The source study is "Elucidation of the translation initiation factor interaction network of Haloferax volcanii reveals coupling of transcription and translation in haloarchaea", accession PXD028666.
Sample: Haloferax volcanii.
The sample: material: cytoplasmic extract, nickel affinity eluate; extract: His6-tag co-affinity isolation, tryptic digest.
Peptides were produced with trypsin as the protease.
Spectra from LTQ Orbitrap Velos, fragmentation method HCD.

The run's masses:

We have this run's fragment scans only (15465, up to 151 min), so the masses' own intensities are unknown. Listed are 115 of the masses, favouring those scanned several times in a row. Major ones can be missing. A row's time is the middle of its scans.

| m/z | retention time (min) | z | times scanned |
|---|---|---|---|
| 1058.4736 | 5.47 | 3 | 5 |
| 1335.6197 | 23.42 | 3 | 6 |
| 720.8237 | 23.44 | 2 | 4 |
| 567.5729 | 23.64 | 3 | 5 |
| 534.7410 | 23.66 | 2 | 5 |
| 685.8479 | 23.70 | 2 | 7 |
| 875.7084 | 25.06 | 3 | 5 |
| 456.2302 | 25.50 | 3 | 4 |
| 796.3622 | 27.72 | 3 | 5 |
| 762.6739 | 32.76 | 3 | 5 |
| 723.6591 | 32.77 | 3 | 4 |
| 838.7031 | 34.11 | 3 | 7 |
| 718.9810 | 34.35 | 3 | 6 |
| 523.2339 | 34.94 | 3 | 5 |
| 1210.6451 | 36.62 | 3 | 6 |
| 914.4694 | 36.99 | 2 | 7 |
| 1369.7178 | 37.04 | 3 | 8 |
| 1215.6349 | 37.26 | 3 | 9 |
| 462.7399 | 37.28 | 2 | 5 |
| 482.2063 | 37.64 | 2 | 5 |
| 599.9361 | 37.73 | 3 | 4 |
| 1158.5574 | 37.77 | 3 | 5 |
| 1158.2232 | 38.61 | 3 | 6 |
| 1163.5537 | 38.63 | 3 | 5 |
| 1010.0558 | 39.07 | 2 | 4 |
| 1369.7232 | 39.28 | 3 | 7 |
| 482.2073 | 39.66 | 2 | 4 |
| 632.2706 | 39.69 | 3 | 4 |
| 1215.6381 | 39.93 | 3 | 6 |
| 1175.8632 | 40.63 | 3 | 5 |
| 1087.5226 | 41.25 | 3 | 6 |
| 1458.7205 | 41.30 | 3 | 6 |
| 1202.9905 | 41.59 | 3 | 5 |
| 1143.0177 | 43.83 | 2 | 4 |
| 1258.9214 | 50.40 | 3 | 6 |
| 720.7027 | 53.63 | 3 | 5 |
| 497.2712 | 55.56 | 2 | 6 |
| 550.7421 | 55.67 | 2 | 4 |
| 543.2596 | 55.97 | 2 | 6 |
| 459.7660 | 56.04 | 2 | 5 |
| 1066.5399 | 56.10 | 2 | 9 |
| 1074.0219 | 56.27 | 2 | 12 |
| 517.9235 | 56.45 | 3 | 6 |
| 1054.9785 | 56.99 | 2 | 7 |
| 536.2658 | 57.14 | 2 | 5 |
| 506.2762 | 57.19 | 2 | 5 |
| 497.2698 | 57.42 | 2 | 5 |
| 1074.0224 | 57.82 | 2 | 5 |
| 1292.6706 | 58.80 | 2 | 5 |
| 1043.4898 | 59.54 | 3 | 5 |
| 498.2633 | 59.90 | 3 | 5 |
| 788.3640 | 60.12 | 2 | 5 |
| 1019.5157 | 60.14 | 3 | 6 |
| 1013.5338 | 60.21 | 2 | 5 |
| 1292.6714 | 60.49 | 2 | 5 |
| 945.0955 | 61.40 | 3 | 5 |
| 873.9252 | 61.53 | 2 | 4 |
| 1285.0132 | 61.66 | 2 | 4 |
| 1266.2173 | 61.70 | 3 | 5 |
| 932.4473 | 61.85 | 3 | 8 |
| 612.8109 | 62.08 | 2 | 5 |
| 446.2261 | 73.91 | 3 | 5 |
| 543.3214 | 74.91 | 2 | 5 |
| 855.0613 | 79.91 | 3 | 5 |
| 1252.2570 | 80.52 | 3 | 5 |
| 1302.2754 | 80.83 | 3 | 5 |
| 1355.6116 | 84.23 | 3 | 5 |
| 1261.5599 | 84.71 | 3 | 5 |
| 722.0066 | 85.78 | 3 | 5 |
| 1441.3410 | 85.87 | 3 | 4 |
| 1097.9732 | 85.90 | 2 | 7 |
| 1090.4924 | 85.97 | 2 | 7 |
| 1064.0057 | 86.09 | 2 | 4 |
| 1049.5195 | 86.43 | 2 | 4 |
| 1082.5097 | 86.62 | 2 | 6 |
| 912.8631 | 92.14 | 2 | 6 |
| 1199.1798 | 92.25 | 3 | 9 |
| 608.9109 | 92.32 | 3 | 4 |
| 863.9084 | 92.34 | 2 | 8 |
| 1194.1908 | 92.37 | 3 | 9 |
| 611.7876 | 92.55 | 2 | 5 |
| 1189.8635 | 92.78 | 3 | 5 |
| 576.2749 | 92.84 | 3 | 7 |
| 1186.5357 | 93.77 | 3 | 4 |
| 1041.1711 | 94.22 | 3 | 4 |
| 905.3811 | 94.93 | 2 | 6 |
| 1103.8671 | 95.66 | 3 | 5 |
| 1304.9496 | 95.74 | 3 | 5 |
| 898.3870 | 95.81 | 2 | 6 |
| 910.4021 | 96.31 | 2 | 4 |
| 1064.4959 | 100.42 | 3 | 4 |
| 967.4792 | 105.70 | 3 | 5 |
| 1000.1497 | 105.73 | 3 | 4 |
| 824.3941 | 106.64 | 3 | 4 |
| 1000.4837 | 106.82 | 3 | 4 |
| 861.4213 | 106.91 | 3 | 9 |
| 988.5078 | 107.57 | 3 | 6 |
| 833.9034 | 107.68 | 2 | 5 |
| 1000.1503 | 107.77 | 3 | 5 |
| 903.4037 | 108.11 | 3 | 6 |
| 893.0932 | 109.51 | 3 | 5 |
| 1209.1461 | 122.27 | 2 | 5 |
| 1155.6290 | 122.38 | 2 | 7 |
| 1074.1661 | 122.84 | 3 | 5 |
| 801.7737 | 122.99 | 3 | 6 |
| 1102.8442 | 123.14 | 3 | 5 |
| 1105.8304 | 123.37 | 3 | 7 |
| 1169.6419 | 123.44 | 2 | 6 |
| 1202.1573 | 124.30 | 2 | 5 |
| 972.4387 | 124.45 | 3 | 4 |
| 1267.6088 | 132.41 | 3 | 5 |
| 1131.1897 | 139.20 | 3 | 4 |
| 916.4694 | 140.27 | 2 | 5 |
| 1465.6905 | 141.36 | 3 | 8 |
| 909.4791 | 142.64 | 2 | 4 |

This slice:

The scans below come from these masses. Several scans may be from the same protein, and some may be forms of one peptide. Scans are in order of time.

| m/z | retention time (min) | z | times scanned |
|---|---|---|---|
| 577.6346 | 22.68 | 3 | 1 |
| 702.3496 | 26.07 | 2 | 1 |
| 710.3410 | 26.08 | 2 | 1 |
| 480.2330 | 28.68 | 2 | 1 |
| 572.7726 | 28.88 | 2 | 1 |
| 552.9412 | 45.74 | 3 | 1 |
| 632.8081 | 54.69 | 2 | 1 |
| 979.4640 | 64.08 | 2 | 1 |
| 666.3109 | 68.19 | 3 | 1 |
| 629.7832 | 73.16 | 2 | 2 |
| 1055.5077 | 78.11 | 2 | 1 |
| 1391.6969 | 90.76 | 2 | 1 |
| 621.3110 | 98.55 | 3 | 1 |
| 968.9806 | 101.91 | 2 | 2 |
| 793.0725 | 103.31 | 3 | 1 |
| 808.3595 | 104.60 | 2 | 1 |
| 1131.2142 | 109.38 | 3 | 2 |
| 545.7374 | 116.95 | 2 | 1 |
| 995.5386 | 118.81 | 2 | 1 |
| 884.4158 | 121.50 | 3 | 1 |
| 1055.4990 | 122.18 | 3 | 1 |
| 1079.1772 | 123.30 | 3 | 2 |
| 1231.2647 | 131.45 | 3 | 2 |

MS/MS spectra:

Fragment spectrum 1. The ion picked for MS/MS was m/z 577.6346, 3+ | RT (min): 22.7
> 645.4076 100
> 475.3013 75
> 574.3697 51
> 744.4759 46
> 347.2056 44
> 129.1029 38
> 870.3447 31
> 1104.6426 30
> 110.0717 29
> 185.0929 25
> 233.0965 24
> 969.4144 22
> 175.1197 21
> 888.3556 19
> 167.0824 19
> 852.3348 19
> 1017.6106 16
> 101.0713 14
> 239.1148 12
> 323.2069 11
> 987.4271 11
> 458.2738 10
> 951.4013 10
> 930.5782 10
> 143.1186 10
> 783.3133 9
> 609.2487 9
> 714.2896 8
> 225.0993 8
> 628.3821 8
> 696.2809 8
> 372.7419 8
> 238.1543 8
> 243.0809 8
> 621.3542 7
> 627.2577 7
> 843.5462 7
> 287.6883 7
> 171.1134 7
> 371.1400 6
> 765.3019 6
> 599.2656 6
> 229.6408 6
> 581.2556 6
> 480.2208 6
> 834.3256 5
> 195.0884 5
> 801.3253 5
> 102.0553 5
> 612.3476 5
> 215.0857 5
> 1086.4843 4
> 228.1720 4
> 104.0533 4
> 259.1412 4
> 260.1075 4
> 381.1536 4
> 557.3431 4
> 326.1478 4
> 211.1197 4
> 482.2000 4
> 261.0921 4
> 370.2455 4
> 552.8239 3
Peptide call: EMQTHSSSVVAVKATR
P(correct): 0.99
Lower-ranked matches: -
Peak assignments: 645.41 -> y6, 475.30 -> y4, 574.37 -> y5, 744.48 -> y7, 347.21 -> y3, 870.34 -> b8-H2O, 1104.64 -> y11, 110.07 -> Imm-H, 233.10 -> a2, 969.41 -> b9-H2O, 175.12 -> y1, 888.36 -> b8, 1017.61 -> y10, 101.07 -> Imm-Q, 239.11 -> internal TH, 323.21 -> y6++, 987.43 -> b9, 458.27 -> y4-NH3, 930.58 -> y9, 143.12 -> internal VA-CO, 783.31 -> b7-H2O, 609.25 -> b5-H2O, 714.29 -> b6, 225.10 -> internal HS, 628.38 -> y6-NH3, 696.28 -> b6-H2O, 372.74 -> y7++, 238.15 -> y4++, 243.08 -> b2-H2O, 621.35 -> y12++, 627.26 -> b5, 843.55 -> y8, 287.69 -> y5++, 171.11 -> internal VA, 371.14 -> b3-H2O, 599.27 -> a5, 229.64 -> y4-NH3++, 801.33 -> b7, 102.06 -> a1, 612.35 -> y12-H2O++, 1086.48 -> b10, 228.17 -> internal VK, 104.05 -> Imm-M, 259.14 -> y2-NH3, 260.11 -> internal MQ, 557.34 -> y5-NH3, 326.15 -> internal THS, 211.12 -> internal TH-CO, 261.09 -> b2, 370.25 -> internal AVKA, 552.82 -> y11++

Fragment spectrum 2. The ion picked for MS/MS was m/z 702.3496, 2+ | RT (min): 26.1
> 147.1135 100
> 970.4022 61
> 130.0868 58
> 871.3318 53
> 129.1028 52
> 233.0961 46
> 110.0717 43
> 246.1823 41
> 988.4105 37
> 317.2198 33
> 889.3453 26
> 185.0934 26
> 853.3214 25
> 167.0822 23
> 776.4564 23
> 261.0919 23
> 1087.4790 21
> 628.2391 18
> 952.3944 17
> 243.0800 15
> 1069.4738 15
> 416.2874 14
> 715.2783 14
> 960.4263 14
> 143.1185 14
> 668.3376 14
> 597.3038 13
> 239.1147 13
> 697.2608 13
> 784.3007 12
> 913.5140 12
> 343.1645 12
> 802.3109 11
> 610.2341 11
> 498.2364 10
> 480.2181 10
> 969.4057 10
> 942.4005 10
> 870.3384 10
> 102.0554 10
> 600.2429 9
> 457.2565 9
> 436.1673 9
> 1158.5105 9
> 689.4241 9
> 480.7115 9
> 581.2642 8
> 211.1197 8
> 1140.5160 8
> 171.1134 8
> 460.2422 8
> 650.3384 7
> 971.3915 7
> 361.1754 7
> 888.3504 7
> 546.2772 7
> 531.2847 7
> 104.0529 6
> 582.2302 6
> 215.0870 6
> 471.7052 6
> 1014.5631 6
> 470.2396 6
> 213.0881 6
Peptide call: EMQ(deam)THSSSVVAVK
P(correct): 0.90
Lower-ranked matches: -
Peak assignments: 147.11 -> y1, 970.40 -> b9-H2O, 130.09 -> y1-NH3, 871.33 -> b8-H2O, 129.10 -> y1-H2O, 233.10 -> a2, 110.07 -> Imm-H, 246.18 -> y2, 988.41 -> b9, 317.22 -> y3, 889.35 -> b8, 776.46 -> y8, 261.09 -> b2, 1087.48 -> b10, 628.24 -> b5, 243.08 -> b2-H2O, 1069.47 -> b10-H2O, 416.29 -> y4, 715.28 -> b6, 960.43 -> a9, 143.12 -> internal VA-CO, 239.11 -> internal TH, 697.26 -> b6-H2O, 784.30 -> b7-H2O, 913.51 -> y9, 802.31 -> b7, 610.23 -> b5-H2O, 102.06 -> a1, 600.24 -> a5, 457.26 -> y9++, 436.17 -> b8-H2O++, 1158.51 -> b11, 689.42 -> y7, 211.12 -> internal TH-CO, 1140.52 -> b11-H2O, 171.11 -> internal VA, 971.39 -> b9-NH3, 361.18 -> internal SSSV, 104.05 -> Imm-M, 1014.56 -> y10

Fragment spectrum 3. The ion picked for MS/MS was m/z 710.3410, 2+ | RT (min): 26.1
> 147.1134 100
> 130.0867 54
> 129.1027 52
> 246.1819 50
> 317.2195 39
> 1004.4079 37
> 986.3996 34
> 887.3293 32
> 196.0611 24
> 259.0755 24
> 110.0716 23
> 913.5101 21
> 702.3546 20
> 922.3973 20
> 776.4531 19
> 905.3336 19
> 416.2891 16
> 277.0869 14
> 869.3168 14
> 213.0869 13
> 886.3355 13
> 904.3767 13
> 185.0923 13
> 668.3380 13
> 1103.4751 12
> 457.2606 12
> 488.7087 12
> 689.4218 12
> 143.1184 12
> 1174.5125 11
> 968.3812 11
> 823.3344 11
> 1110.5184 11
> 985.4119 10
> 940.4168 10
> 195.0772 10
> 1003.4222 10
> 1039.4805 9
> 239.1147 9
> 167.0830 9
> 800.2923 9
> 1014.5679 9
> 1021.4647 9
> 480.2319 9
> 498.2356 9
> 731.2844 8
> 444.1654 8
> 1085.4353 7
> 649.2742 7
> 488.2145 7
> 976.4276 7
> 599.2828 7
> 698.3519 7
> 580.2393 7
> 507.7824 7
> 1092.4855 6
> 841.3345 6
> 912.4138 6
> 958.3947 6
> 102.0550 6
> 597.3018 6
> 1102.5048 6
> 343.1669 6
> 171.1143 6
Relative to scan 2, this peptide measures about 15.98 Da heavier. Shared peaks include scan 2's y2, y3, y4, y7, y8, y9, y9++ and y10. Shifted by that mass: that scan's b8 to 905.33, b9 to 1004.41, b10 to 1103.48, b11 to 1174.51.
Peptide call: EM(ox)Q(deam)THSSSVVAVK
P(correct): 0.99
Lower-ranked matches: -
Peak assignments: 147.11 -> y1, 130.09 -> y1-NH3, 129.10 -> y1-H2O, 246.18 -> y2, 317.22 -> y3, 1004.41 -> b9, 986.40 -> b9-H2O, 887.33 -> b8-H2O, 259.08 -> b2-H2O, 110.07 -> Imm-H, 913.51 -> y9, 776.45 -> y8, 905.33 -> b8, 416.29 -> y4, 277.09 -> b2, 213.09 -> b2-CH4SO, 1103.48 -> b10, 457.26 -> y9++, 689.42 -> y7, 143.12 -> internal VA-CO, 1174.51 -> b11, 1110.52 -> b11-CH4SO, 940.42 -> b9-CH4SO, 1039.48 -> b10-CH4SO, 239.11 -> internal TH, 800.29 -> b7-H2O, 1014.57 -> y10, 444.17 -> b8-H2O++, 580.24 -> b5-CH4SO, 507.78 -> y10++, 841.33 -> b8-CH4SO, 102.06 -> a1, 171.11 -> internal VA

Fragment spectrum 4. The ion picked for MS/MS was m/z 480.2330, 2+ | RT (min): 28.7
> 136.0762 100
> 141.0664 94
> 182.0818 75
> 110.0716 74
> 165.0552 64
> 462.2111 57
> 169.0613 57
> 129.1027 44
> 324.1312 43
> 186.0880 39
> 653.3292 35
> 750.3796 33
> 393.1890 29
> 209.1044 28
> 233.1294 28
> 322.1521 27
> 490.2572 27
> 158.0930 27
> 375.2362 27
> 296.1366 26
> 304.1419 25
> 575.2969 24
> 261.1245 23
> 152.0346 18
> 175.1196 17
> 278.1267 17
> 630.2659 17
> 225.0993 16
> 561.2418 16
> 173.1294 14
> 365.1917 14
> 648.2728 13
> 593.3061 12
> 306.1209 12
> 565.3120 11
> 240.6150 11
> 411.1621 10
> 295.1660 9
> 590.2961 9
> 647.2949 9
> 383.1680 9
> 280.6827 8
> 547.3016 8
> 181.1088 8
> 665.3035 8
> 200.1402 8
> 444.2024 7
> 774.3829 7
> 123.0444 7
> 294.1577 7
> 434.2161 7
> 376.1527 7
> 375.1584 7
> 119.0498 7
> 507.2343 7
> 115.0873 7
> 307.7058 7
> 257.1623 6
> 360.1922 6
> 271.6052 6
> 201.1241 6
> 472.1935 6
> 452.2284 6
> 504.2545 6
Peptide call: ANPSHASLY
P(correct): 0.99
Lower-ranked matches: -
Peak assignments: 136.08 -> Imm-Y, 182.08 -> y1, 110.07 -> Imm-H, 169.06 -> b2-NH3, 186.09 -> b2, 393.19 -> internal PSHA, 322.15 -> internal PSH, 158.09 -> a2, 296.14 -> internal SHA, 304.14 -> internal PSH-H2O, 278.13 -> internal SHA-H2O, 561.24 -> b6-NH3, 648.27 -> b7-NH3, 593.31 -> internal PSHASL, 295.17 -> y2, 590.30 -> y5, 647.29 -> b7-H2O, 383.17 -> internal SHAS, 665.30 -> b7, 774.38 -> y7, 507.23 -> b5

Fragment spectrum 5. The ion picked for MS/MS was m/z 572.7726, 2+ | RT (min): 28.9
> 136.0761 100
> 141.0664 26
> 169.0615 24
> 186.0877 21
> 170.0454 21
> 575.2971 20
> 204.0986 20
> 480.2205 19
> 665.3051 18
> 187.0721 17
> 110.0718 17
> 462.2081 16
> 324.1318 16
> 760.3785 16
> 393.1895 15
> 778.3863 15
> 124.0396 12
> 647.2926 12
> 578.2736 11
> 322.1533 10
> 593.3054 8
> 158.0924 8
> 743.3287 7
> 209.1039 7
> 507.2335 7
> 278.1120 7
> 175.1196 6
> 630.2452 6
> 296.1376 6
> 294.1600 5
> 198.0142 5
Relative to scan 4, the neutral mass is about 185.08 Da heavier. The peaks in common include scan 4's b2, b5 and b7.
Peptide call: ANPSHASLYNA
P(correct): 0.99
Lower-ranked matches: -
Peak assignments: 136.08 -> Imm-Y, 169.06 -> b2-NH3, 186.09 -> b2, 204.10 -> y2, 480.22 -> internal PSHAS, 665.31 -> b7, 187.07 -> y2-NH3, 110.07 -> Imm-H, 760.38 -> b8-H2O, 393.19 -> internal PSHA, 778.39 -> b8, 647.29 -> b7-H2O, 578.27 -> b6, 322.15 -> internal PSH, 593.31 -> internal PSHASL, 158.09 -> a2, 209.10 -> internal HA, 507.23 -> b5, 278.11 -> internal YN, 296.14 -> internal SHA

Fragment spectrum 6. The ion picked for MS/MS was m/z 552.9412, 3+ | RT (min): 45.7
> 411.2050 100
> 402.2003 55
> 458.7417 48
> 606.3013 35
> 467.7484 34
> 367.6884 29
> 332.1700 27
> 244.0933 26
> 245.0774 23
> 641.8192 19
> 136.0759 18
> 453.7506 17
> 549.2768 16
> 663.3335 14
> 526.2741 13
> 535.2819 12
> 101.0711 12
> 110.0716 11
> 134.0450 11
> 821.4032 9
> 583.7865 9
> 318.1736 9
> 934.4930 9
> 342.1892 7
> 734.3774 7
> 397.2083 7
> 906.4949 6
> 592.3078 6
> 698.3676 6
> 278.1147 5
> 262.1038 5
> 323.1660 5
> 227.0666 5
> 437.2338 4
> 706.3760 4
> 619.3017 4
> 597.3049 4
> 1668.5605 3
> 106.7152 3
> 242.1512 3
Peptide call: RANPSHASLYNALQD
P(correct): 0.99
Lower-ranked matches: -
Peak assignments: 411.21 -> b8++, 402.20 -> b8-H2O++, 458.74 -> b9-H2O++, 606.30 -> b11++, 467.75 -> b9++, 367.69 -> b7++, 332.17 -> b6++, 244.09 -> y2-H2O, 245.08 -> y2-NH3, 641.82 -> b12++, 136.08 -> Imm-Y, 549.28 -> b10++, 663.33 -> b6, 526.27 -> b5, 101.07 -> Imm-Q, 110.07 -> Imm-H, 134.05 -> y1, 821.40 -> b8, 934.49 -> b9, 342.19 -> b3, 734.38 -> b7, 906.49 -> a9, 698.37 -> b13++, 278.11 -> internal YN, 262.10 -> y2, 323.17 -> b6-H2O++, 706.38 -> a7, 242.15 -> internal LQ

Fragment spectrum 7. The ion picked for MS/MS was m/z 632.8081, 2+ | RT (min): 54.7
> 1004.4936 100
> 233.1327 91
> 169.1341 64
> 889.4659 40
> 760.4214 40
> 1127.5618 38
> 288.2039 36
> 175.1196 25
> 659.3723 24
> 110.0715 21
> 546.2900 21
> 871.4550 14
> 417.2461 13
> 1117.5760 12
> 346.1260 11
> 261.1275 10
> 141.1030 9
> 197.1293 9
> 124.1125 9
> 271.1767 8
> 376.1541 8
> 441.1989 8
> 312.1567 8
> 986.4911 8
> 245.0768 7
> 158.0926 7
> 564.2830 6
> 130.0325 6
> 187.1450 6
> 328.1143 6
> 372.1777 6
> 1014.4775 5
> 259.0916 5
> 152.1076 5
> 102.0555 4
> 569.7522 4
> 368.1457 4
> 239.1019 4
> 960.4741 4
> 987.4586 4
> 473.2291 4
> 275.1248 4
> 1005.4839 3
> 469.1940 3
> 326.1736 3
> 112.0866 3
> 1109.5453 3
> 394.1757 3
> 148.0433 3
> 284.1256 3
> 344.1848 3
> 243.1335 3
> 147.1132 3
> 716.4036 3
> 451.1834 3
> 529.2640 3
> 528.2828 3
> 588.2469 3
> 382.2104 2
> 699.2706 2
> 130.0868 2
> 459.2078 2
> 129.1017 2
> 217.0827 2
Peptide call: M(ox)IDETIEEIR
P(correct): 0.99
Lower-ranked matches: -
Peak assignments: 1004.49 -> y8, 233.13 -> a2, 889.47 -> y7, 760.42 -> y6, 288.20 -> y2, 175.12 -> y1, 659.37 -> y5, 546.29 -> y4, 871.46 -> y7-H2O, 417.25 -> y3, 1117.58 -> y9, 346.13 -> internal DET, 261.13 -> b2, 197.13 -> b2-CH4SO, 271.18 -> y2-NH3, 376.15 -> b3, 441.20 -> b4-CH4SO, 312.16 -> b3-CH4SO, 986.49 -> y8-H2O, 245.08 -> internal DE, 158.09 -> y1-NH3, 328.11 -> internal DET-H2O, 372.18 -> internal IEE, 259.09 -> internal EE, 102.06 -> Imm-E, 987.46 -> y8-NH3, 473.23 -> internal ETIE, 1005.48 -> y8 isotope, 326.17 -> internal ETI-H2O, 112.09 -> Imm-R-NH3, 344.18 -> internal ETI, 243.13 -> internal IE, 529.26 -> y4-NH3, 528.28 -> y4-H2O, 459.21 -> internal IDET, 217.08 -> internal DE-CO

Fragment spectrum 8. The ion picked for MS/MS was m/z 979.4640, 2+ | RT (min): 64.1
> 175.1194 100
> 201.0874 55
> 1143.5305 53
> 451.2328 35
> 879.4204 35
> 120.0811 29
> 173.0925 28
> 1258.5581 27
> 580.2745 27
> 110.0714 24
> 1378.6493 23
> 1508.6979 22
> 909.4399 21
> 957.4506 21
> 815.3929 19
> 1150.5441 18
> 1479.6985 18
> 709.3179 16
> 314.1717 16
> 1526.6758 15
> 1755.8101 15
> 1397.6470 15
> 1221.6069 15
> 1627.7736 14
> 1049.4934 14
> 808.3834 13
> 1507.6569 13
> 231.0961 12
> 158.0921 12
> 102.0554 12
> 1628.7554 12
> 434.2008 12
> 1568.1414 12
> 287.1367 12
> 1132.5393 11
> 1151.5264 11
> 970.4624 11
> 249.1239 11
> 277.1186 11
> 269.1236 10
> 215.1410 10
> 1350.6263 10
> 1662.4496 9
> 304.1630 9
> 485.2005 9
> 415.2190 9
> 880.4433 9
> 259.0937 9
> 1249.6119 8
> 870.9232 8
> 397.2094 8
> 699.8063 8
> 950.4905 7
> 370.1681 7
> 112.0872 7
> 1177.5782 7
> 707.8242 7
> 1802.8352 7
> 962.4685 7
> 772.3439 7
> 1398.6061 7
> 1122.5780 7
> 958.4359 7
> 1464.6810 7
Peptide call: AELTERDYATVEEFER
P(correct): 0.99
Lower-ranked matches: -
Peak assignments: 175.12 -> y1, 201.09 -> b2, 1143.53 -> y9, 451.23 -> y3, 879.42 -> y14++, 120.08 -> Imm-F, 173.09 -> a2, 1258.56 -> y10, 580.27 -> y4, 1378.65 -> b12, 909.44 -> y7, 815.39 -> b7, 1150.54 -> b10, 709.32 -> y5, 314.17 -> b3, 1526.68 -> y12-NH3, 1397.65 -> y11-NH3, 1221.61 -> a11, 1049.49 -> b9, 808.38 -> y6, 231.10 -> internal TE, 158.09 -> y1-NH3, 102.06 -> Imm-E, 434.20 -> y3-NH3, 287.14 -> y2-NH3, 1132.54 -> b10-H2O, 970.46 -> parent-H2O++, 249.12 -> internal EF-CO, 277.12 -> internal EF, 215.14 -> internal LT, 304.16 -> y2, 415.22 -> b4, 259.09 -> internal EE, 1249.61 -> b11, 870.92 -> y14-NH3++, 397.21 -> b4-H2O, 112.09 -> Imm-R-NH3, 707.82 -> y11++, 962.47 -> y8-H2O, 772.34 -> y12++

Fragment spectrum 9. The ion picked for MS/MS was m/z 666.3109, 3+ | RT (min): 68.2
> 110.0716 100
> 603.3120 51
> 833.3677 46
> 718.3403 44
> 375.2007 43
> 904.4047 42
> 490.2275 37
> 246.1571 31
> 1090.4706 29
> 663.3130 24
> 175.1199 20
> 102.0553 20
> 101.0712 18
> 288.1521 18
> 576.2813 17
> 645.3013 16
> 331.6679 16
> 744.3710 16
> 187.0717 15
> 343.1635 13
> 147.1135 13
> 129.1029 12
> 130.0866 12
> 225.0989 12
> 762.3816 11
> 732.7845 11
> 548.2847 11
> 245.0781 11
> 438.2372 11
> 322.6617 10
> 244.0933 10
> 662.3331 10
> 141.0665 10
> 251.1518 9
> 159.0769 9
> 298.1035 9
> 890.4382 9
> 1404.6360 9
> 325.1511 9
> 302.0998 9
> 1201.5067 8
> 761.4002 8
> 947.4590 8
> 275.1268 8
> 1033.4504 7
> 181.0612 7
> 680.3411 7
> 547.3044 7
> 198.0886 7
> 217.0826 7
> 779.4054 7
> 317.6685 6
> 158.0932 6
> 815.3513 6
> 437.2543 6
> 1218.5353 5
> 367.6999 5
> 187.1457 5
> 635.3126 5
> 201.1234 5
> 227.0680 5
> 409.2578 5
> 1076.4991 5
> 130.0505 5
Peptide call: QDVLHSVQGEADDLDEAR
P(correct): 0.99
Lower-ranked matches: -
Peak assignments: 110.07 -> Imm-H, 603.31 -> y5, 833.37 -> y7, 718.34 -> y6, 375.20 -> y3, 904.40 -> y8, 490.23 -> y4, 246.16 -> y2, 1090.47 -> y10, 663.31 -> b6-NH3, 175.12 -> y1, 102.06 -> Imm-E, 101.07 -> a1, 288.15 -> b5-H2O++, 576.28 -> b5-NH3, 331.67 -> b6-H2O++, 187.07 -> internal GE, 343.16 -> b3, 225.10 -> internal HS, 762.38 -> b7-NH3, 245.08 -> internal DE, 438.24 -> b4-H2O, 244.09 -> b2, 662.33 -> b6-H2O, 251.15 -> internal LH, 159.08 -> internal GE-CO, 890.44 -> b8-NH3, 1404.64 -> y13, 325.15 -> b3-H2O, 302.10 -> internal ADD, 1201.51 -> y11-NH3, 761.40 -> b7-H2O, 947.46 -> b9-NH3, 1033.45 -> y9, 680.34 -> b6, 217.08 -> internal DE-CO, 779.41 -> b7, 158.09 -> y1-NH3, 815.35 -> y7-H2O, 437.25 -> internal VLHS, 1218.54 -> y11, 227.07 -> b2-NH3, 1076.50 -> b10-NH3

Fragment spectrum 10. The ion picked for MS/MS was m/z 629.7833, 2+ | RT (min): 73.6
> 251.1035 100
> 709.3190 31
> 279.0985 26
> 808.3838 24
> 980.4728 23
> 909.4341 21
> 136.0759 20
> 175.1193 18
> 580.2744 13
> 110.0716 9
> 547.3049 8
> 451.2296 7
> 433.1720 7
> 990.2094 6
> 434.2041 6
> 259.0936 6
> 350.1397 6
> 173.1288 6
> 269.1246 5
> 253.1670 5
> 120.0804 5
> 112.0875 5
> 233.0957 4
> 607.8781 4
Compared with scan 8, the neutral mass is about 699.36 Da lighter. The peaks in common include scan 8's y1, y3, y4, y5, y6 and y7. Moved by the same mass: scan 8's b9 to 350.14 (b3 here).
Peptide call: DYATVEEFER
P(correct): 0.99
Lower-ranked matches: -
Peak assignments: 251.10 -> a2, 709.32 -> y5, 279.10 -> b2, 808.38 -> y6, 980.47 -> y8, 909.43 -> y7, 136.08 -> Imm-Y, 175.12 -> y1, 580.27 -> y4, 451.23 -> y3, 433.17 -> b4-H2O, 434.20 -> y3-NH3, 259.09 -> internal EE, 350.14 -> b3, 120.08 -> Imm-F, 112.09 -> Imm-R-NH3

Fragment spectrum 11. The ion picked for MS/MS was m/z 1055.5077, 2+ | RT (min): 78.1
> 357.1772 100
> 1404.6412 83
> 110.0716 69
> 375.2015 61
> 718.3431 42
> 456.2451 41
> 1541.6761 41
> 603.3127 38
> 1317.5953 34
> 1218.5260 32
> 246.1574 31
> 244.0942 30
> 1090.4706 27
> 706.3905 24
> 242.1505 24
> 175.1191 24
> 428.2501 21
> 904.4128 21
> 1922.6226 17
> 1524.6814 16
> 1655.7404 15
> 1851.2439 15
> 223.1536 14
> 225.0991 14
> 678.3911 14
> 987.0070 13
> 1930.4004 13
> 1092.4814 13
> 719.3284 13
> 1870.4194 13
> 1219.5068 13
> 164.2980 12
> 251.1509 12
Relative to scan 9, this peptide measures about 113.09 Da heavier. The peaks in common include that scan's y2, y3, y5, y6, y8, y10, y11 and y13. Moved by the same mass: scan 9's b2 to 357.18 (b3 here), b3 to 456.25 (b4 here).
Peptide call: LQDVLHSVQGEADDLDEAR
P(correct): 0.99
Lower-ranked matches: -
Peak assignments: 357.18 -> b3, 1404.64 -> y13, 110.07 -> Imm-H, 375.20 -> y3, 718.34 -> y6, 456.25 -> b4, 1541.68 -> y14, 603.31 -> y5, 1317.60 -> y12, 1218.53 -> y11, 246.16 -> y2, 244.09 -> internal QD, 1090.47 -> y10, 706.39 -> b6, 242.15 -> b2, 175.12 -> y1, 428.25 -> a4, 904.41 -> y8, 1524.68 -> y14-NH3, 223.15 -> internal LH-CO, 225.10 -> internal HS, 678.39 -> a6, 251.15 -> internal LH

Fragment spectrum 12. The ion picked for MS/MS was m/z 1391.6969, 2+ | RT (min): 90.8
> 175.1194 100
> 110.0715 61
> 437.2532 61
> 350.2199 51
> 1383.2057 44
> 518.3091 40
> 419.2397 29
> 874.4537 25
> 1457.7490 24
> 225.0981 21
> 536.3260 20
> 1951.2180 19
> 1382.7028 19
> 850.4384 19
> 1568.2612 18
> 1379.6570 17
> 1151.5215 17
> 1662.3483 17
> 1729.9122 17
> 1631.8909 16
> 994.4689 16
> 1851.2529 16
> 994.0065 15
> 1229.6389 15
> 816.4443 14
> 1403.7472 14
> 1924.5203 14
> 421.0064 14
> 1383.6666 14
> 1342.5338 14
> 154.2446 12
Peptide call: VLHSVQGEADDLDEARELTLSTIDR
P(correct): 0.90
Lower-ranked matches: -
Peak assignments: 175.12 -> y1, 110.07 -> Imm-H, 437.25 -> b4, 350.22 -> b3, 1383.21 -> parent-NH3++, 518.31 -> b5-H2O, 419.24 -> b4-H2O, 225.10 -> internal HS, 536.33 -> b5, 1382.70 -> parent-H2O++, 850.44 -> b8, 1379.66 -> b13, 1151.52 -> b11, 1729.91 -> y15-NH3, 1631.89 -> y14, 816.44 -> y14++, 1403.75 -> y12

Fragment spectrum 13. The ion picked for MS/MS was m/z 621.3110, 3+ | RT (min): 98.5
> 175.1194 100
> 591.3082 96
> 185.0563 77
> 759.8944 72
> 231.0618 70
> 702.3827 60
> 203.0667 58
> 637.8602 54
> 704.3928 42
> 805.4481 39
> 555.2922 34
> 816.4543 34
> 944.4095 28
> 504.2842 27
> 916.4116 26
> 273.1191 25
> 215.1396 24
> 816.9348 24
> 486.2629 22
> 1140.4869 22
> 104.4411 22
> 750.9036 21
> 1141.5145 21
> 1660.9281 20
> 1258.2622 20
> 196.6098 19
Peptide call: DDLDEARELTLSTIDR
P(correct): 0.99
Lower-ranked matches: -
Peak assignments: 175.12 -> y1, 591.31 -> y5, 759.89 -> y13++, 231.06 -> b2, 702.38 -> y12++, 203.07 -> a2, 637.86 -> y11++, 704.39 -> y6, 805.45 -> y7, 944.41 -> b8, 504.28 -> y4, 916.41 -> a8, 273.12 -> y2-NH3, 215.14 -> internal LT, 486.26 -> y4-H2O, 750.90 -> y13-H2O++, 1141.51 -> b10-NH3

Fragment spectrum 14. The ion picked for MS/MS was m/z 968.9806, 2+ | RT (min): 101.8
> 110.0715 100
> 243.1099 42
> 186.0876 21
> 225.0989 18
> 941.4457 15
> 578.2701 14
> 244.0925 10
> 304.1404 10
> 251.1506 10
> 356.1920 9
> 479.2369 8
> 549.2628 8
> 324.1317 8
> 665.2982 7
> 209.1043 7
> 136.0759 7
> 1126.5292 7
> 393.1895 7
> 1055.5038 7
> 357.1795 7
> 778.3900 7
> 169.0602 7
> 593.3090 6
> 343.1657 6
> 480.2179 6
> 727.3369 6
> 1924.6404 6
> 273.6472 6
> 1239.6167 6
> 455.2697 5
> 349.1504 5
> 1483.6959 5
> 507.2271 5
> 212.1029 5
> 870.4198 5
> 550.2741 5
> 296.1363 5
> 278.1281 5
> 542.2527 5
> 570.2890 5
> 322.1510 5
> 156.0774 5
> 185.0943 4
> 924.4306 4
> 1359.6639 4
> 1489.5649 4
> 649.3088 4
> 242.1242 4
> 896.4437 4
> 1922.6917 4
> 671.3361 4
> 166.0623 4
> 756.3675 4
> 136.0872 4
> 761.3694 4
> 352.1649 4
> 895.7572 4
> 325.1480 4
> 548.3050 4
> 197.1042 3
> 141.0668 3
Compared with scan 5, the neutral mass is about 792.42 Da heavier. Recurring here: scan 5's b2, b5, b6, b7 and b8.
Peptide call: ANPSHASLYNALQDVLHS
P(correct): 0.99
Lower-ranked matches: -
Peak assignments: 110.07 -> Imm-H, 243.11 -> y2, 186.09 -> b2, 225.10 -> y2-H2O, 941.45 -> b9, 578.27 -> b6, 244.09 -> internal QD, 304.14 -> internal PSH-H2O, 251.15 -> internal LH, 356.19 -> y3, 479.24 -> a5, 665.30 -> b7, 209.10 -> internal HA, 136.08 -> Imm-Y, 1126.53 -> b11, 393.19 -> internal PSHA, 1055.50 -> b10, 357.18 -> internal LQD, 778.39 -> b8, 169.06 -> b2-NH3, 593.31 -> internal PSHASL, 343.17 -> internal QDV, 480.22 -> internal PSHAS, 1239.62 -> b12, 455.27 -> y4, 349.15 -> internal YNA, 507.23 -> b5, 212.10 -> internal NP, 550.27 -> a6, 296.14 -> internal SHA, 278.13 -> internal SHA-H2O, 570.29 -> y5, 322.15 -> internal PSH, 185.09 -> internal PS, 924.43 -> b9-NH3, 1359.66 -> y12, 671.34 -> y12-H2O++, 761.37 -> b8-NH3, 352.16 -> b4-H2O

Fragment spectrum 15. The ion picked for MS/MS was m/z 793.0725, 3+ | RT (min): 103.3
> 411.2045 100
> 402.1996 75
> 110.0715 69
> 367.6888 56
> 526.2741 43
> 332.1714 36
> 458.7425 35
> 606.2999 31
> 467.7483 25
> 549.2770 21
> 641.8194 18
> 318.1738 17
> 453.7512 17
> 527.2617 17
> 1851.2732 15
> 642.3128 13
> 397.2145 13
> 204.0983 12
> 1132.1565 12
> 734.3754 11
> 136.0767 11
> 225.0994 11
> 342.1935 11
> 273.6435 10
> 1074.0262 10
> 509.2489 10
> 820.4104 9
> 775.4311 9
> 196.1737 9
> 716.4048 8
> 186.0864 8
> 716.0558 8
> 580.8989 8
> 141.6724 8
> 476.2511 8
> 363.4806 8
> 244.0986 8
Against scan 6, the neutral mass is about 720.39 Da heavier. Shared peaks include scan 6's b6++, b7, b7++, b8++, b9++, b10++, b11++ and b12++.
Peptide call: RANPSHASLYNALQDVLHSVQG
P(correct): 0.99
Lower-ranked matches: -
Peak assignments: 411.20 -> b8++, 402.20 -> b8-H2O++, 110.07 -> Imm-H, 367.69 -> b7++, 526.27 -> b5, 332.17 -> b6++, 458.74 -> b9-H2O++, 606.30 -> b11++, 467.75 -> b9++, 549.28 -> b10++, 641.82 -> b12++, 527.26 -> y5, 642.31 -> b12++ isotope, 204.10 -> y2, 734.38 -> b7, 136.08 -> Imm-Y, 225.10 -> internal SH, 342.19 -> b3, 509.25 -> b5-NH3, 186.09 -> y2-H2O

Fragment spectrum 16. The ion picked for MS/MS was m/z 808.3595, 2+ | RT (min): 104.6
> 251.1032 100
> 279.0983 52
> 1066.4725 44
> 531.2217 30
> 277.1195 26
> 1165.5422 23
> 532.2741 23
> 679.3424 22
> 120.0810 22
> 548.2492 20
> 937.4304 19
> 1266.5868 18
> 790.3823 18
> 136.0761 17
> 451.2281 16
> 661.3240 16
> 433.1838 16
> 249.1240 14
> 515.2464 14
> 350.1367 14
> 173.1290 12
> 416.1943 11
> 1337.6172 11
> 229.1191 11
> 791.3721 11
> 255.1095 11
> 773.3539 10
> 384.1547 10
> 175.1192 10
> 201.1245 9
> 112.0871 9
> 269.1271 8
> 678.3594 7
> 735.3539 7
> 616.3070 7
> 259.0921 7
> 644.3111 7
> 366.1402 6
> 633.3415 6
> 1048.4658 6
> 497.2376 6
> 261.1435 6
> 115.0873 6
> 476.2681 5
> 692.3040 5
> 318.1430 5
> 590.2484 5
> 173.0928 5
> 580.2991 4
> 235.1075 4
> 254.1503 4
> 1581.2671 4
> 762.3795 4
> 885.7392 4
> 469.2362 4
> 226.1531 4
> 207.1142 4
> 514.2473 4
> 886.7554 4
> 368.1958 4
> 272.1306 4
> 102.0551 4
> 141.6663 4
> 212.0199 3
Compared with scan 10, this peptide measures about 357.15 Da heavier. Recurring here: scan 10's b2 and b3. Shifted by that mass: that scan's y1 to 532.27 (y4 here), y4 to 937.43 (y7 here), y5 to 1066.47 (y8 here), y6 to 1165.54 (y9 here), y7 to 1266.59 (y10 here).
Peptide call: DYATVEEFERDLE
P(correct): 0.99
Lower-ranked matches: -
Peak assignments: 251.10 -> a2, 279.10 -> b2, 1066.47 -> y8, 277.12 -> internal EF, 1165.54 -> y9, 532.27 -> y4, 120.08 -> Imm-F, 548.25 -> internal FERD, 937.43 -> y7, 1266.59 -> y10, 790.38 -> y6-H2O, 136.08 -> Imm-Y, 661.32 -> y5, 249.12 -> internal EF-CO, 515.25 -> y4-NH3, 350.14 -> b3, 173.13 -> internal TV-CO, 1337.62 -> y11, 229.12 -> internal VE, 791.37 -> y6-H2O isotope, 201.12 -> internal TV, 112.09 -> Imm-R-NH3, 259.09 -> internal EE, 1048.47 -> y8-H2O, 261.14 -> y2, 173.09 -> internal AT, 235.11 -> internal YA, 207.11 -> internal YA-CO, 102.06 -> Imm-E

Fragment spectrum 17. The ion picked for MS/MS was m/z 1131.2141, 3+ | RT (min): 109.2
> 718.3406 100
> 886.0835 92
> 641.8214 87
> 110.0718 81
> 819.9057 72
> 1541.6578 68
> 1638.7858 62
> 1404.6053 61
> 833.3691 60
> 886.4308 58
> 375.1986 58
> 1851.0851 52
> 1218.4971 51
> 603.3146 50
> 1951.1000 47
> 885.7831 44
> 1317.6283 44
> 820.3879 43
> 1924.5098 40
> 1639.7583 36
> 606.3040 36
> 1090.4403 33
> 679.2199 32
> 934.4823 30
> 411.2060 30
Against scan 15, the neutral mass is about 1014.42 Da heavier. The peaks in common include that scan's b8++, b11++ and b12++. Shifted by that mass: that scan's y2 to 1218.50 (y11 here), y5 to 1541.66 (y14 here).
Peptide call: RANPSHASLYNALQDVLHSVQGEADDLDEAR
P(correct): 0.90
Lower-ranked matches: -
Peak assignments: 718.34 -> y6, 641.82 -> b12++, 110.07 -> Imm-H, 819.91 -> b15++, 1541.66 -> y14, 1638.79 -> b15, 1404.61 -> y13, 833.37 -> y7, 375.20 -> y3, 1218.50 -> y11, 603.31 -> y5, 1317.63 -> y12, 606.30 -> b11++, 1090.44 -> y10, 934.48 -> b9, 411.21 -> b8++

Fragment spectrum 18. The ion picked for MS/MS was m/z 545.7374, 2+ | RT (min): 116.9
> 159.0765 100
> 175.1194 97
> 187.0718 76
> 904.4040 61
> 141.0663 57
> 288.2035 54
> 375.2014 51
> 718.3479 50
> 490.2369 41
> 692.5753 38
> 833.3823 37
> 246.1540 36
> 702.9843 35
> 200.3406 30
Against scan 9, the neutral mass is about 906.45 Da lighter. Shared peaks include that scan's y1, y2, y3, y4, y6, y7 and y8.
Peptide call: GEADDLDEAR
P(correct): 0.99
Lower-ranked matches: -
Peak assignments: 159.08 -> a2, 175.12 -> y1, 187.07 -> b2, 904.40 -> y8, 375.20 -> y3, 718.35 -> y6, 490.24 -> y4, 833.38 -> y7, 246.15 -> y2

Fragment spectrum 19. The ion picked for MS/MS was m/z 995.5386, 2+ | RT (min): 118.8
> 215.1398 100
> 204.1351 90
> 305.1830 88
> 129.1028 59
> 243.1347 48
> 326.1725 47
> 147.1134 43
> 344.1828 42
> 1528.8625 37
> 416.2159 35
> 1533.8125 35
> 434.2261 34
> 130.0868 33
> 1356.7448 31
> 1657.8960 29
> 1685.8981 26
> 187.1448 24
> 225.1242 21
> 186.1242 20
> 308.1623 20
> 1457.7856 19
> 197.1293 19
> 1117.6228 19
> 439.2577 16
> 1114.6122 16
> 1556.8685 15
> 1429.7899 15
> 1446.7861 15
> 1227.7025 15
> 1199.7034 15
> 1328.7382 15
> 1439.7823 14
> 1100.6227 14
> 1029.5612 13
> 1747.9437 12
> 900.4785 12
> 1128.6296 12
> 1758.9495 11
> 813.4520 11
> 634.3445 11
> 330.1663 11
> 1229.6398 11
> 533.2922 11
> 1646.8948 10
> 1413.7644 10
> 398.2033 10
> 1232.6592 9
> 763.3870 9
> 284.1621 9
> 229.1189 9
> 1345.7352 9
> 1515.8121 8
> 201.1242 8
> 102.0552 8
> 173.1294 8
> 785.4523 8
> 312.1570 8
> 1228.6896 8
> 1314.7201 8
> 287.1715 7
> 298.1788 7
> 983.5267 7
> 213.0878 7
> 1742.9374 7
Peptide call: ELTLSTIDRVVETVETGK
P(correct): 0.99
Lower-ranked matches: -
Peak assignments: 215.14 -> a2, 204.14 -> y2, 305.18 -> y3, 129.10 -> y1-H2O, 243.13 -> b2, 326.17 -> b3-H2O, 147.11 -> y1, 344.18 -> b3, 1528.86 -> a14, 416.22 -> y4-H2O, 1533.81 -> y14, 434.23 -> y4, 130.09 -> y1-NH3, 1356.74 -> b12, 1657.90 -> a15, 1685.90 -> b15, 225.12 -> b2-H2O, 186.12 -> y2-H2O, 1457.79 -> b13, 1117.62 -> y10, 439.26 -> b4-H2O, 1556.87 -> b14, 1429.79 -> a13, 1446.79 -> y13, 1227.70 -> b11, 1199.70 -> a11, 1328.74 -> a12, 1439.78 -> b13-H2O, 1100.62 -> a10, 1029.56 -> b9, 1747.94 -> y16, 1128.63 -> b10, 634.34 -> y6, 330.17 -> internal TID, 533.29 -> y5, 1646.89 -> y15, 1232.66 -> y11, 763.39 -> y7, 229.12 -> internal ID, 1345.74 -> y12, 1515.81 -> y14-H2O, 201.12 -> internal LS, 102.06 -> a1, 173.13 -> internal LS-CO, 312.16 -> internal TID-H2O, 1228.69 -> b11 isotope, 287.17 -> y3-H2O

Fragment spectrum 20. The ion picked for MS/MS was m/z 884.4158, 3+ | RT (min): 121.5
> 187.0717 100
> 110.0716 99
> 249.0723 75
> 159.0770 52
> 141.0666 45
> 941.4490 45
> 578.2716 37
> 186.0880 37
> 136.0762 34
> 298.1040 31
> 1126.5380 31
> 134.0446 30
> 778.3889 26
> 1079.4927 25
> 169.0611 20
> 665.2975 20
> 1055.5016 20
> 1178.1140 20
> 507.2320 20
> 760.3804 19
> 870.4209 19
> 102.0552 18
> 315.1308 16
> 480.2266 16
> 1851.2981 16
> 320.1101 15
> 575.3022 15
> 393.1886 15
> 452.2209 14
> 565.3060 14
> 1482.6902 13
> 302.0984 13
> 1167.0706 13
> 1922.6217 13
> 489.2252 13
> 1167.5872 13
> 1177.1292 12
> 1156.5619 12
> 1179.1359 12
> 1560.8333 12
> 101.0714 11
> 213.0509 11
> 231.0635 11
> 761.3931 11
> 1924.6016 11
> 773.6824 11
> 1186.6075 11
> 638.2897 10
Relative to scan 14, the neutral mass is about 714.28 Da heavier. Recurring here: that scan's b2, b5, b6, b7, b8, b9, b10 and b11.
Peptide call: ANPSHASLYNALQDVLHSVQGEADD
P(correct): 0.99
Lower-ranked matches: -
Peak assignments: 187.07 -> internal GE, 110.07 -> Imm-H, 249.07 -> y2, 159.08 -> internal AS, 141.07 -> internal AS-H2O, 941.45 -> b9, 578.27 -> b6, 186.09 -> b2, 136.08 -> Imm-Y, 1126.54 -> b11, 134.04 -> y1, 778.39 -> b8, 169.06 -> b2-NH3, 665.30 -> b7, 1055.50 -> b10, 507.23 -> b5, 760.38 -> b8-H2O, 102.06 -> Imm-E, 315.13 -> internal QGE, 480.23 -> internal PSHAS, 320.11 -> y3, 393.19 -> internal PSHA, 452.22 -> internal HSVQ, 1482.69 -> b14, 302.10 -> y3-H2O, 489.23 -> b5-H2O, 101.07 -> Imm-Q, 231.06 -> y2-H2O, 761.39 -> b8-H2O isotope

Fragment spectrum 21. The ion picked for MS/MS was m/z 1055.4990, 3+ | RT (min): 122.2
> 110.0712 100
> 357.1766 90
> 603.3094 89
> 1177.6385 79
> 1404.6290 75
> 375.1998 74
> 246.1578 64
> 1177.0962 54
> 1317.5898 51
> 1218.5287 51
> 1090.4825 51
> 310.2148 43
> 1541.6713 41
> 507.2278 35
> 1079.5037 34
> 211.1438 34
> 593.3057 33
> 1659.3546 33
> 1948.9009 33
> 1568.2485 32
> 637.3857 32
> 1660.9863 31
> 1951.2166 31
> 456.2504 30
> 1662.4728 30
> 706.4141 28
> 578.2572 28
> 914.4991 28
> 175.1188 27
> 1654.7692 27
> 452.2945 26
Against scan 17, the neutral mass is about 227.15 Da lighter. The peaks in common include scan 17's y3, y5, y13 and y14. Shifted by that mass: that scan's y12 to 1090.48 (y10 here).
Peptide call: NPSHASLYNALQDVLHSVQGEADDLDEAR
P(correct): 0.90
Lower-ranked matches: -
Peak assignments: 110.07 -> Imm-H, 357.18 -> internal LQD, 603.31 -> y5, 1404.63 -> y13, 375.20 -> y3, 246.16 -> y2, 1317.59 -> y12, 1218.53 -> y11, 1090.48 -> y10, 1541.67 -> y14, 507.23 -> b5, 593.31 -> internal PSHASL, 456.25 -> internal LQDV, 175.12 -> y1, 1654.77 -> y15

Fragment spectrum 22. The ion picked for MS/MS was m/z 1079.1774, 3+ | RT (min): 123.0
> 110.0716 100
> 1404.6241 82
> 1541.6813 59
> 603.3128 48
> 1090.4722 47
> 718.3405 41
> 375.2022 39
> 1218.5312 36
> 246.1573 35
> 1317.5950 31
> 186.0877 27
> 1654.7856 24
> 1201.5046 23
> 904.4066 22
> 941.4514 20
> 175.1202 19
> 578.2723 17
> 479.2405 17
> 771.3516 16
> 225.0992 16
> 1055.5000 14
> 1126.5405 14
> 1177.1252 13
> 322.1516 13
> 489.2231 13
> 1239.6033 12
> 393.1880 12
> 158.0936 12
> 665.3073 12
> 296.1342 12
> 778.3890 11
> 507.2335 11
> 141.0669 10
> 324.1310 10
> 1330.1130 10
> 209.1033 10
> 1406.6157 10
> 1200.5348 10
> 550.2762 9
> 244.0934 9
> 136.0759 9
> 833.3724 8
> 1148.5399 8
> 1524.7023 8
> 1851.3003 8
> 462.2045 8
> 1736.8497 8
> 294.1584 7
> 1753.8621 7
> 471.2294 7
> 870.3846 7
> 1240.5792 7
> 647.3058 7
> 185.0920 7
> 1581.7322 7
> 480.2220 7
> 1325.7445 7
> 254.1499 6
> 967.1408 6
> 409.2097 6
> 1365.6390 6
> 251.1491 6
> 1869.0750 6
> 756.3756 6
Against scan 21, the neutral mass is about 71.04 Da heavier. Recurring here: scan 21's y3, y5, y10, y11, y12, y13, y14 and y15. Shifted by that mass: that scan's b5 to 578.27 (b6 here).
Peptide call: ANPSHASLYNALQDVLHSVQGEADDLDEAR
P(correct): 0.99
Lower-ranked matches: -
Peak assignments: 110.07 -> Imm-H, 1404.62 -> y13, 1541.68 -> y14, 603.31 -> y5, 1090.47 -> y10, 718.34 -> y6, 375.20 -> y3, 1218.53 -> y11, 246.16 -> y2, 1317.60 -> y12, 186.09 -> b2, 1654.79 -> y15, 1201.50 -> y11-NH3, 904.41 -> y8, 941.45 -> b9, 175.12 -> y1, 578.27 -> b6, 479.24 -> a5, 771.35 -> y14++, 225.10 -> internal SH, 1055.50 -> b10, 1126.54 -> b11, 322.15 -> internal PSH, 489.22 -> b5-H2O, 1239.60 -> b12, 393.19 -> internal PSHA, 158.09 -> a2, 665.31 -> b7, 296.13 -> internal SHA, 778.39 -> b8, 507.23 -> b5, 209.10 -> internal HA, 1200.53 -> y11-H2O, 550.28 -> a6, 244.09 -> internal QD, 136.08 -> Imm-Y, 833.37 -> y7, 1753.86 -> y16, 471.23 -> b9++, 185.09 -> internal PS, 480.22 -> internal PSHAS, 251.15 -> internal LH

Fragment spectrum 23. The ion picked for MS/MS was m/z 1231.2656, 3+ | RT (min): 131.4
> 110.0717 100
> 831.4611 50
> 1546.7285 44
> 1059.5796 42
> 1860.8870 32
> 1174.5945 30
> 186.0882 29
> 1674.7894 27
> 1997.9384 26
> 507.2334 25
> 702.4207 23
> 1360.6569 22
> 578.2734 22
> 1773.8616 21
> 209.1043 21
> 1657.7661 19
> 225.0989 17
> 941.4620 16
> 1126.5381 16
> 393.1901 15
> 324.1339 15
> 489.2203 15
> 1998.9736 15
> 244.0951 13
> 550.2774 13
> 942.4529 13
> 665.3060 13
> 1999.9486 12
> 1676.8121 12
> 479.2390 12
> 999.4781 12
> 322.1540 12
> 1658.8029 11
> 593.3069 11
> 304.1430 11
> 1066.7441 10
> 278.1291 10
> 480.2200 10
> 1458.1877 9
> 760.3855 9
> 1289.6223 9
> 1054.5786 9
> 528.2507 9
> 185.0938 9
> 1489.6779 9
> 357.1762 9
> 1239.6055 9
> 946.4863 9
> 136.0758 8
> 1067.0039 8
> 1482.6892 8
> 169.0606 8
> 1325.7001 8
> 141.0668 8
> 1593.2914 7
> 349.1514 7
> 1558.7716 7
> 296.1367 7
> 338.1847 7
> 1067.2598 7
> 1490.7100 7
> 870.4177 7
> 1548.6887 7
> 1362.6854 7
Compared with scan 22, this peptide measures about 456.26 Da heavier. Shared peaks include that scan's b2, b5, b6, b7, b9, b11 and b12. Shifted by that mass: scan 22's y2 to 702.42 (y6 here), y3 to 831.46 (y7 here), y5 to 1059.58 (y9 here), y6 to 1174.59 (y10 here), y7 to 1289.62 (y11 here).
Peptide call: ANPSHASLYNALQDVLHSVQGEADDLDEARELTL
P(correct): 0.99
Lower-ranked matches: -
Peak assignments: 110.07 -> Imm-H, 831.46 -> y7, 1546.73 -> y14, 1059.58 -> y9, 1860.89 -> y17, 1174.59 -> y10, 186.09 -> b2, 1674.79 -> y15, 1997.94 -> y18, 507.23 -> b5, 702.42 -> y6, 1360.66 -> y12, 578.27 -> b6, 1773.86 -> y16, 209.10 -> internal HA, 1657.77 -> y15-NH3, 225.10 -> internal SH, 941.46 -> b9, 1126.54 -> b11, 393.19 -> internal PSHA, 489.22 -> b5-H2O, 1998.97 -> y18 isotope, 244.10 -> internal QD, 550.28 -> a6, 942.45 -> b9 isotope, 665.31 -> b7, 1999.95 -> y18 2nd isotope, 1676.81 -> b16-H2O, 479.24 -> a5, 999.48 -> y18++, 322.15 -> internal PSH, 593.31 -> internal PSHASL, 304.14 -> internal PSH-H2O, 278.13 -> internal SHA-H2O, 480.22 -> internal PSHAS, 760.39 -> b8-H2O, 1289.62 -> y11, 528.25 -> b10++, 185.09 -> internal PS, 1489.68 -> y13, 357.18 -> internal LQD, 1239.61 -> b12, 946.49 -> y8, 136.08 -> Imm-Y, 1482.69 -> b14, 169.06 -> b2-NH3, 1593.29 -> y29++, 349.15 -> internal YNA, 296.14 -> internal SHA, 338.18 -> internal LHS

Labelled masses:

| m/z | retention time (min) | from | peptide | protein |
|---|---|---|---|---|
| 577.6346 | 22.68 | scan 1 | EMQTHSSSVVAVKATR | Translation initiation factor eIF-2B (A0A6C0UW22) |
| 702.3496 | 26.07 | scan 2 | EMQ(deam)THSSSVVAVK | Translation initiation factor eIF-2B (A0A6C0UW22) |
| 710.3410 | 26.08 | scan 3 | EM(ox)Q(deam)THSSSVVAVK | Translation initiation factor eIF-2B (A0A6C0UW22) |
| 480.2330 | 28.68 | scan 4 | ANPSHASLY | Translation initiation factor eIF-2B (A0A6C0UW22) |
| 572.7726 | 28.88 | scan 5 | ANPSHASLYNA | Translation initiation factor eIF-2B (A0A6C0UW22) |
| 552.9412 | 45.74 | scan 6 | RANPSHASLYNALQD | Translation initiation factor eIF-2B (A0A6C0UW22) |
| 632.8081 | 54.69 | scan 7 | M(ox)IDETIEEIR | Translation initiation factor eIF-2B (A0A6C0UW22) |
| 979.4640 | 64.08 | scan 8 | AELTERDYATVEEFER | Translation initiation factor eIF-2B (A0A6C0UW22) |
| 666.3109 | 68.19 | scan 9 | QDVLHSVQGEADDLDEAR | Translation initiation factor eIF-2B (A0A6C0UW22) |
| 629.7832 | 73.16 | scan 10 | DYATVEEFER | Translation initiation factor eIF-2B (A0A6C0UW22) |
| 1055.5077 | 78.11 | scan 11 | LQDVLHSVQGEADDLDEAR | Translation initiation factor eIF-2B (A0A6C0UW22) |
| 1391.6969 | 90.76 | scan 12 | VLHSVQGEADDLDEARELTLSTIDR | Translation initiation factor eIF-2B (A0A6C0UW22) |
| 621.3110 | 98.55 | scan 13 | DDLDEARELTLSTIDR | Translation initiation factor eIF-2B (A0A6C0UW22) |
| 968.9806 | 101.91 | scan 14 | ANPSHASLYNALQDVLHS | Translation initiation factor eIF-2B (A0A6C0UW22) |
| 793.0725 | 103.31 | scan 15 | RANPSHASLYNALQDVLHSVQG | Translation initiation factor eIF-2B (A0A6C0UW22) |
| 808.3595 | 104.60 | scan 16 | DYATVEEFERDLE | Translation initiation factor eIF-2B (A0A6C0UW22) |
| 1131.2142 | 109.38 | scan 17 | RANPSHASLYNALQDVLHSVQGEADDLDEAR | Translation initiation factor eIF-2B (A0A6C0UW22) |
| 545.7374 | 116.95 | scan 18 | GEADDLDEAR | Translation initiation factor eIF-2B (A0A6C0UW22) |
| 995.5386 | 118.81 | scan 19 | ELTLSTIDRVVETVETGK | Translation initiation factor eIF-2B (A0A6C0UW22) |
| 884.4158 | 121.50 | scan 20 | ANPSHASLYNALQDVLHSVQGEADD | Translation initiation factor eIF-2B (A0A6C0UW22) |
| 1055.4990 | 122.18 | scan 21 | NPSHASLYNALQDVLHSVQGEADDLDEAR | Translation initiation factor eIF-2B (A0A6C0UW22) |
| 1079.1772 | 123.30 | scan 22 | ANPSHASLYNALQDVLHSVQGEADDLDEAR | Translation initiation factor eIF-2B (A0A6C0UW22) |
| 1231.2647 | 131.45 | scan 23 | ANPSHASLYNALQDVLHSVQGEADDLDEARELTL | Translation initiation factor eIF-2B (A0A6C0UW22) |

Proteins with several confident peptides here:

- Scans 1, 2, 3, 4, 5, 6, 7, 8, 9, 10, 11, 12, 13, 14, 15, 16, 17, 18, 19, 20, 21, 22 and 23: 22 peptides of Translation initiation factor eIF-2B (FQA18_04565, A0A6C0UW22). These scans cover residues 1-26, 29-47 and 55-103 of its 282 residues.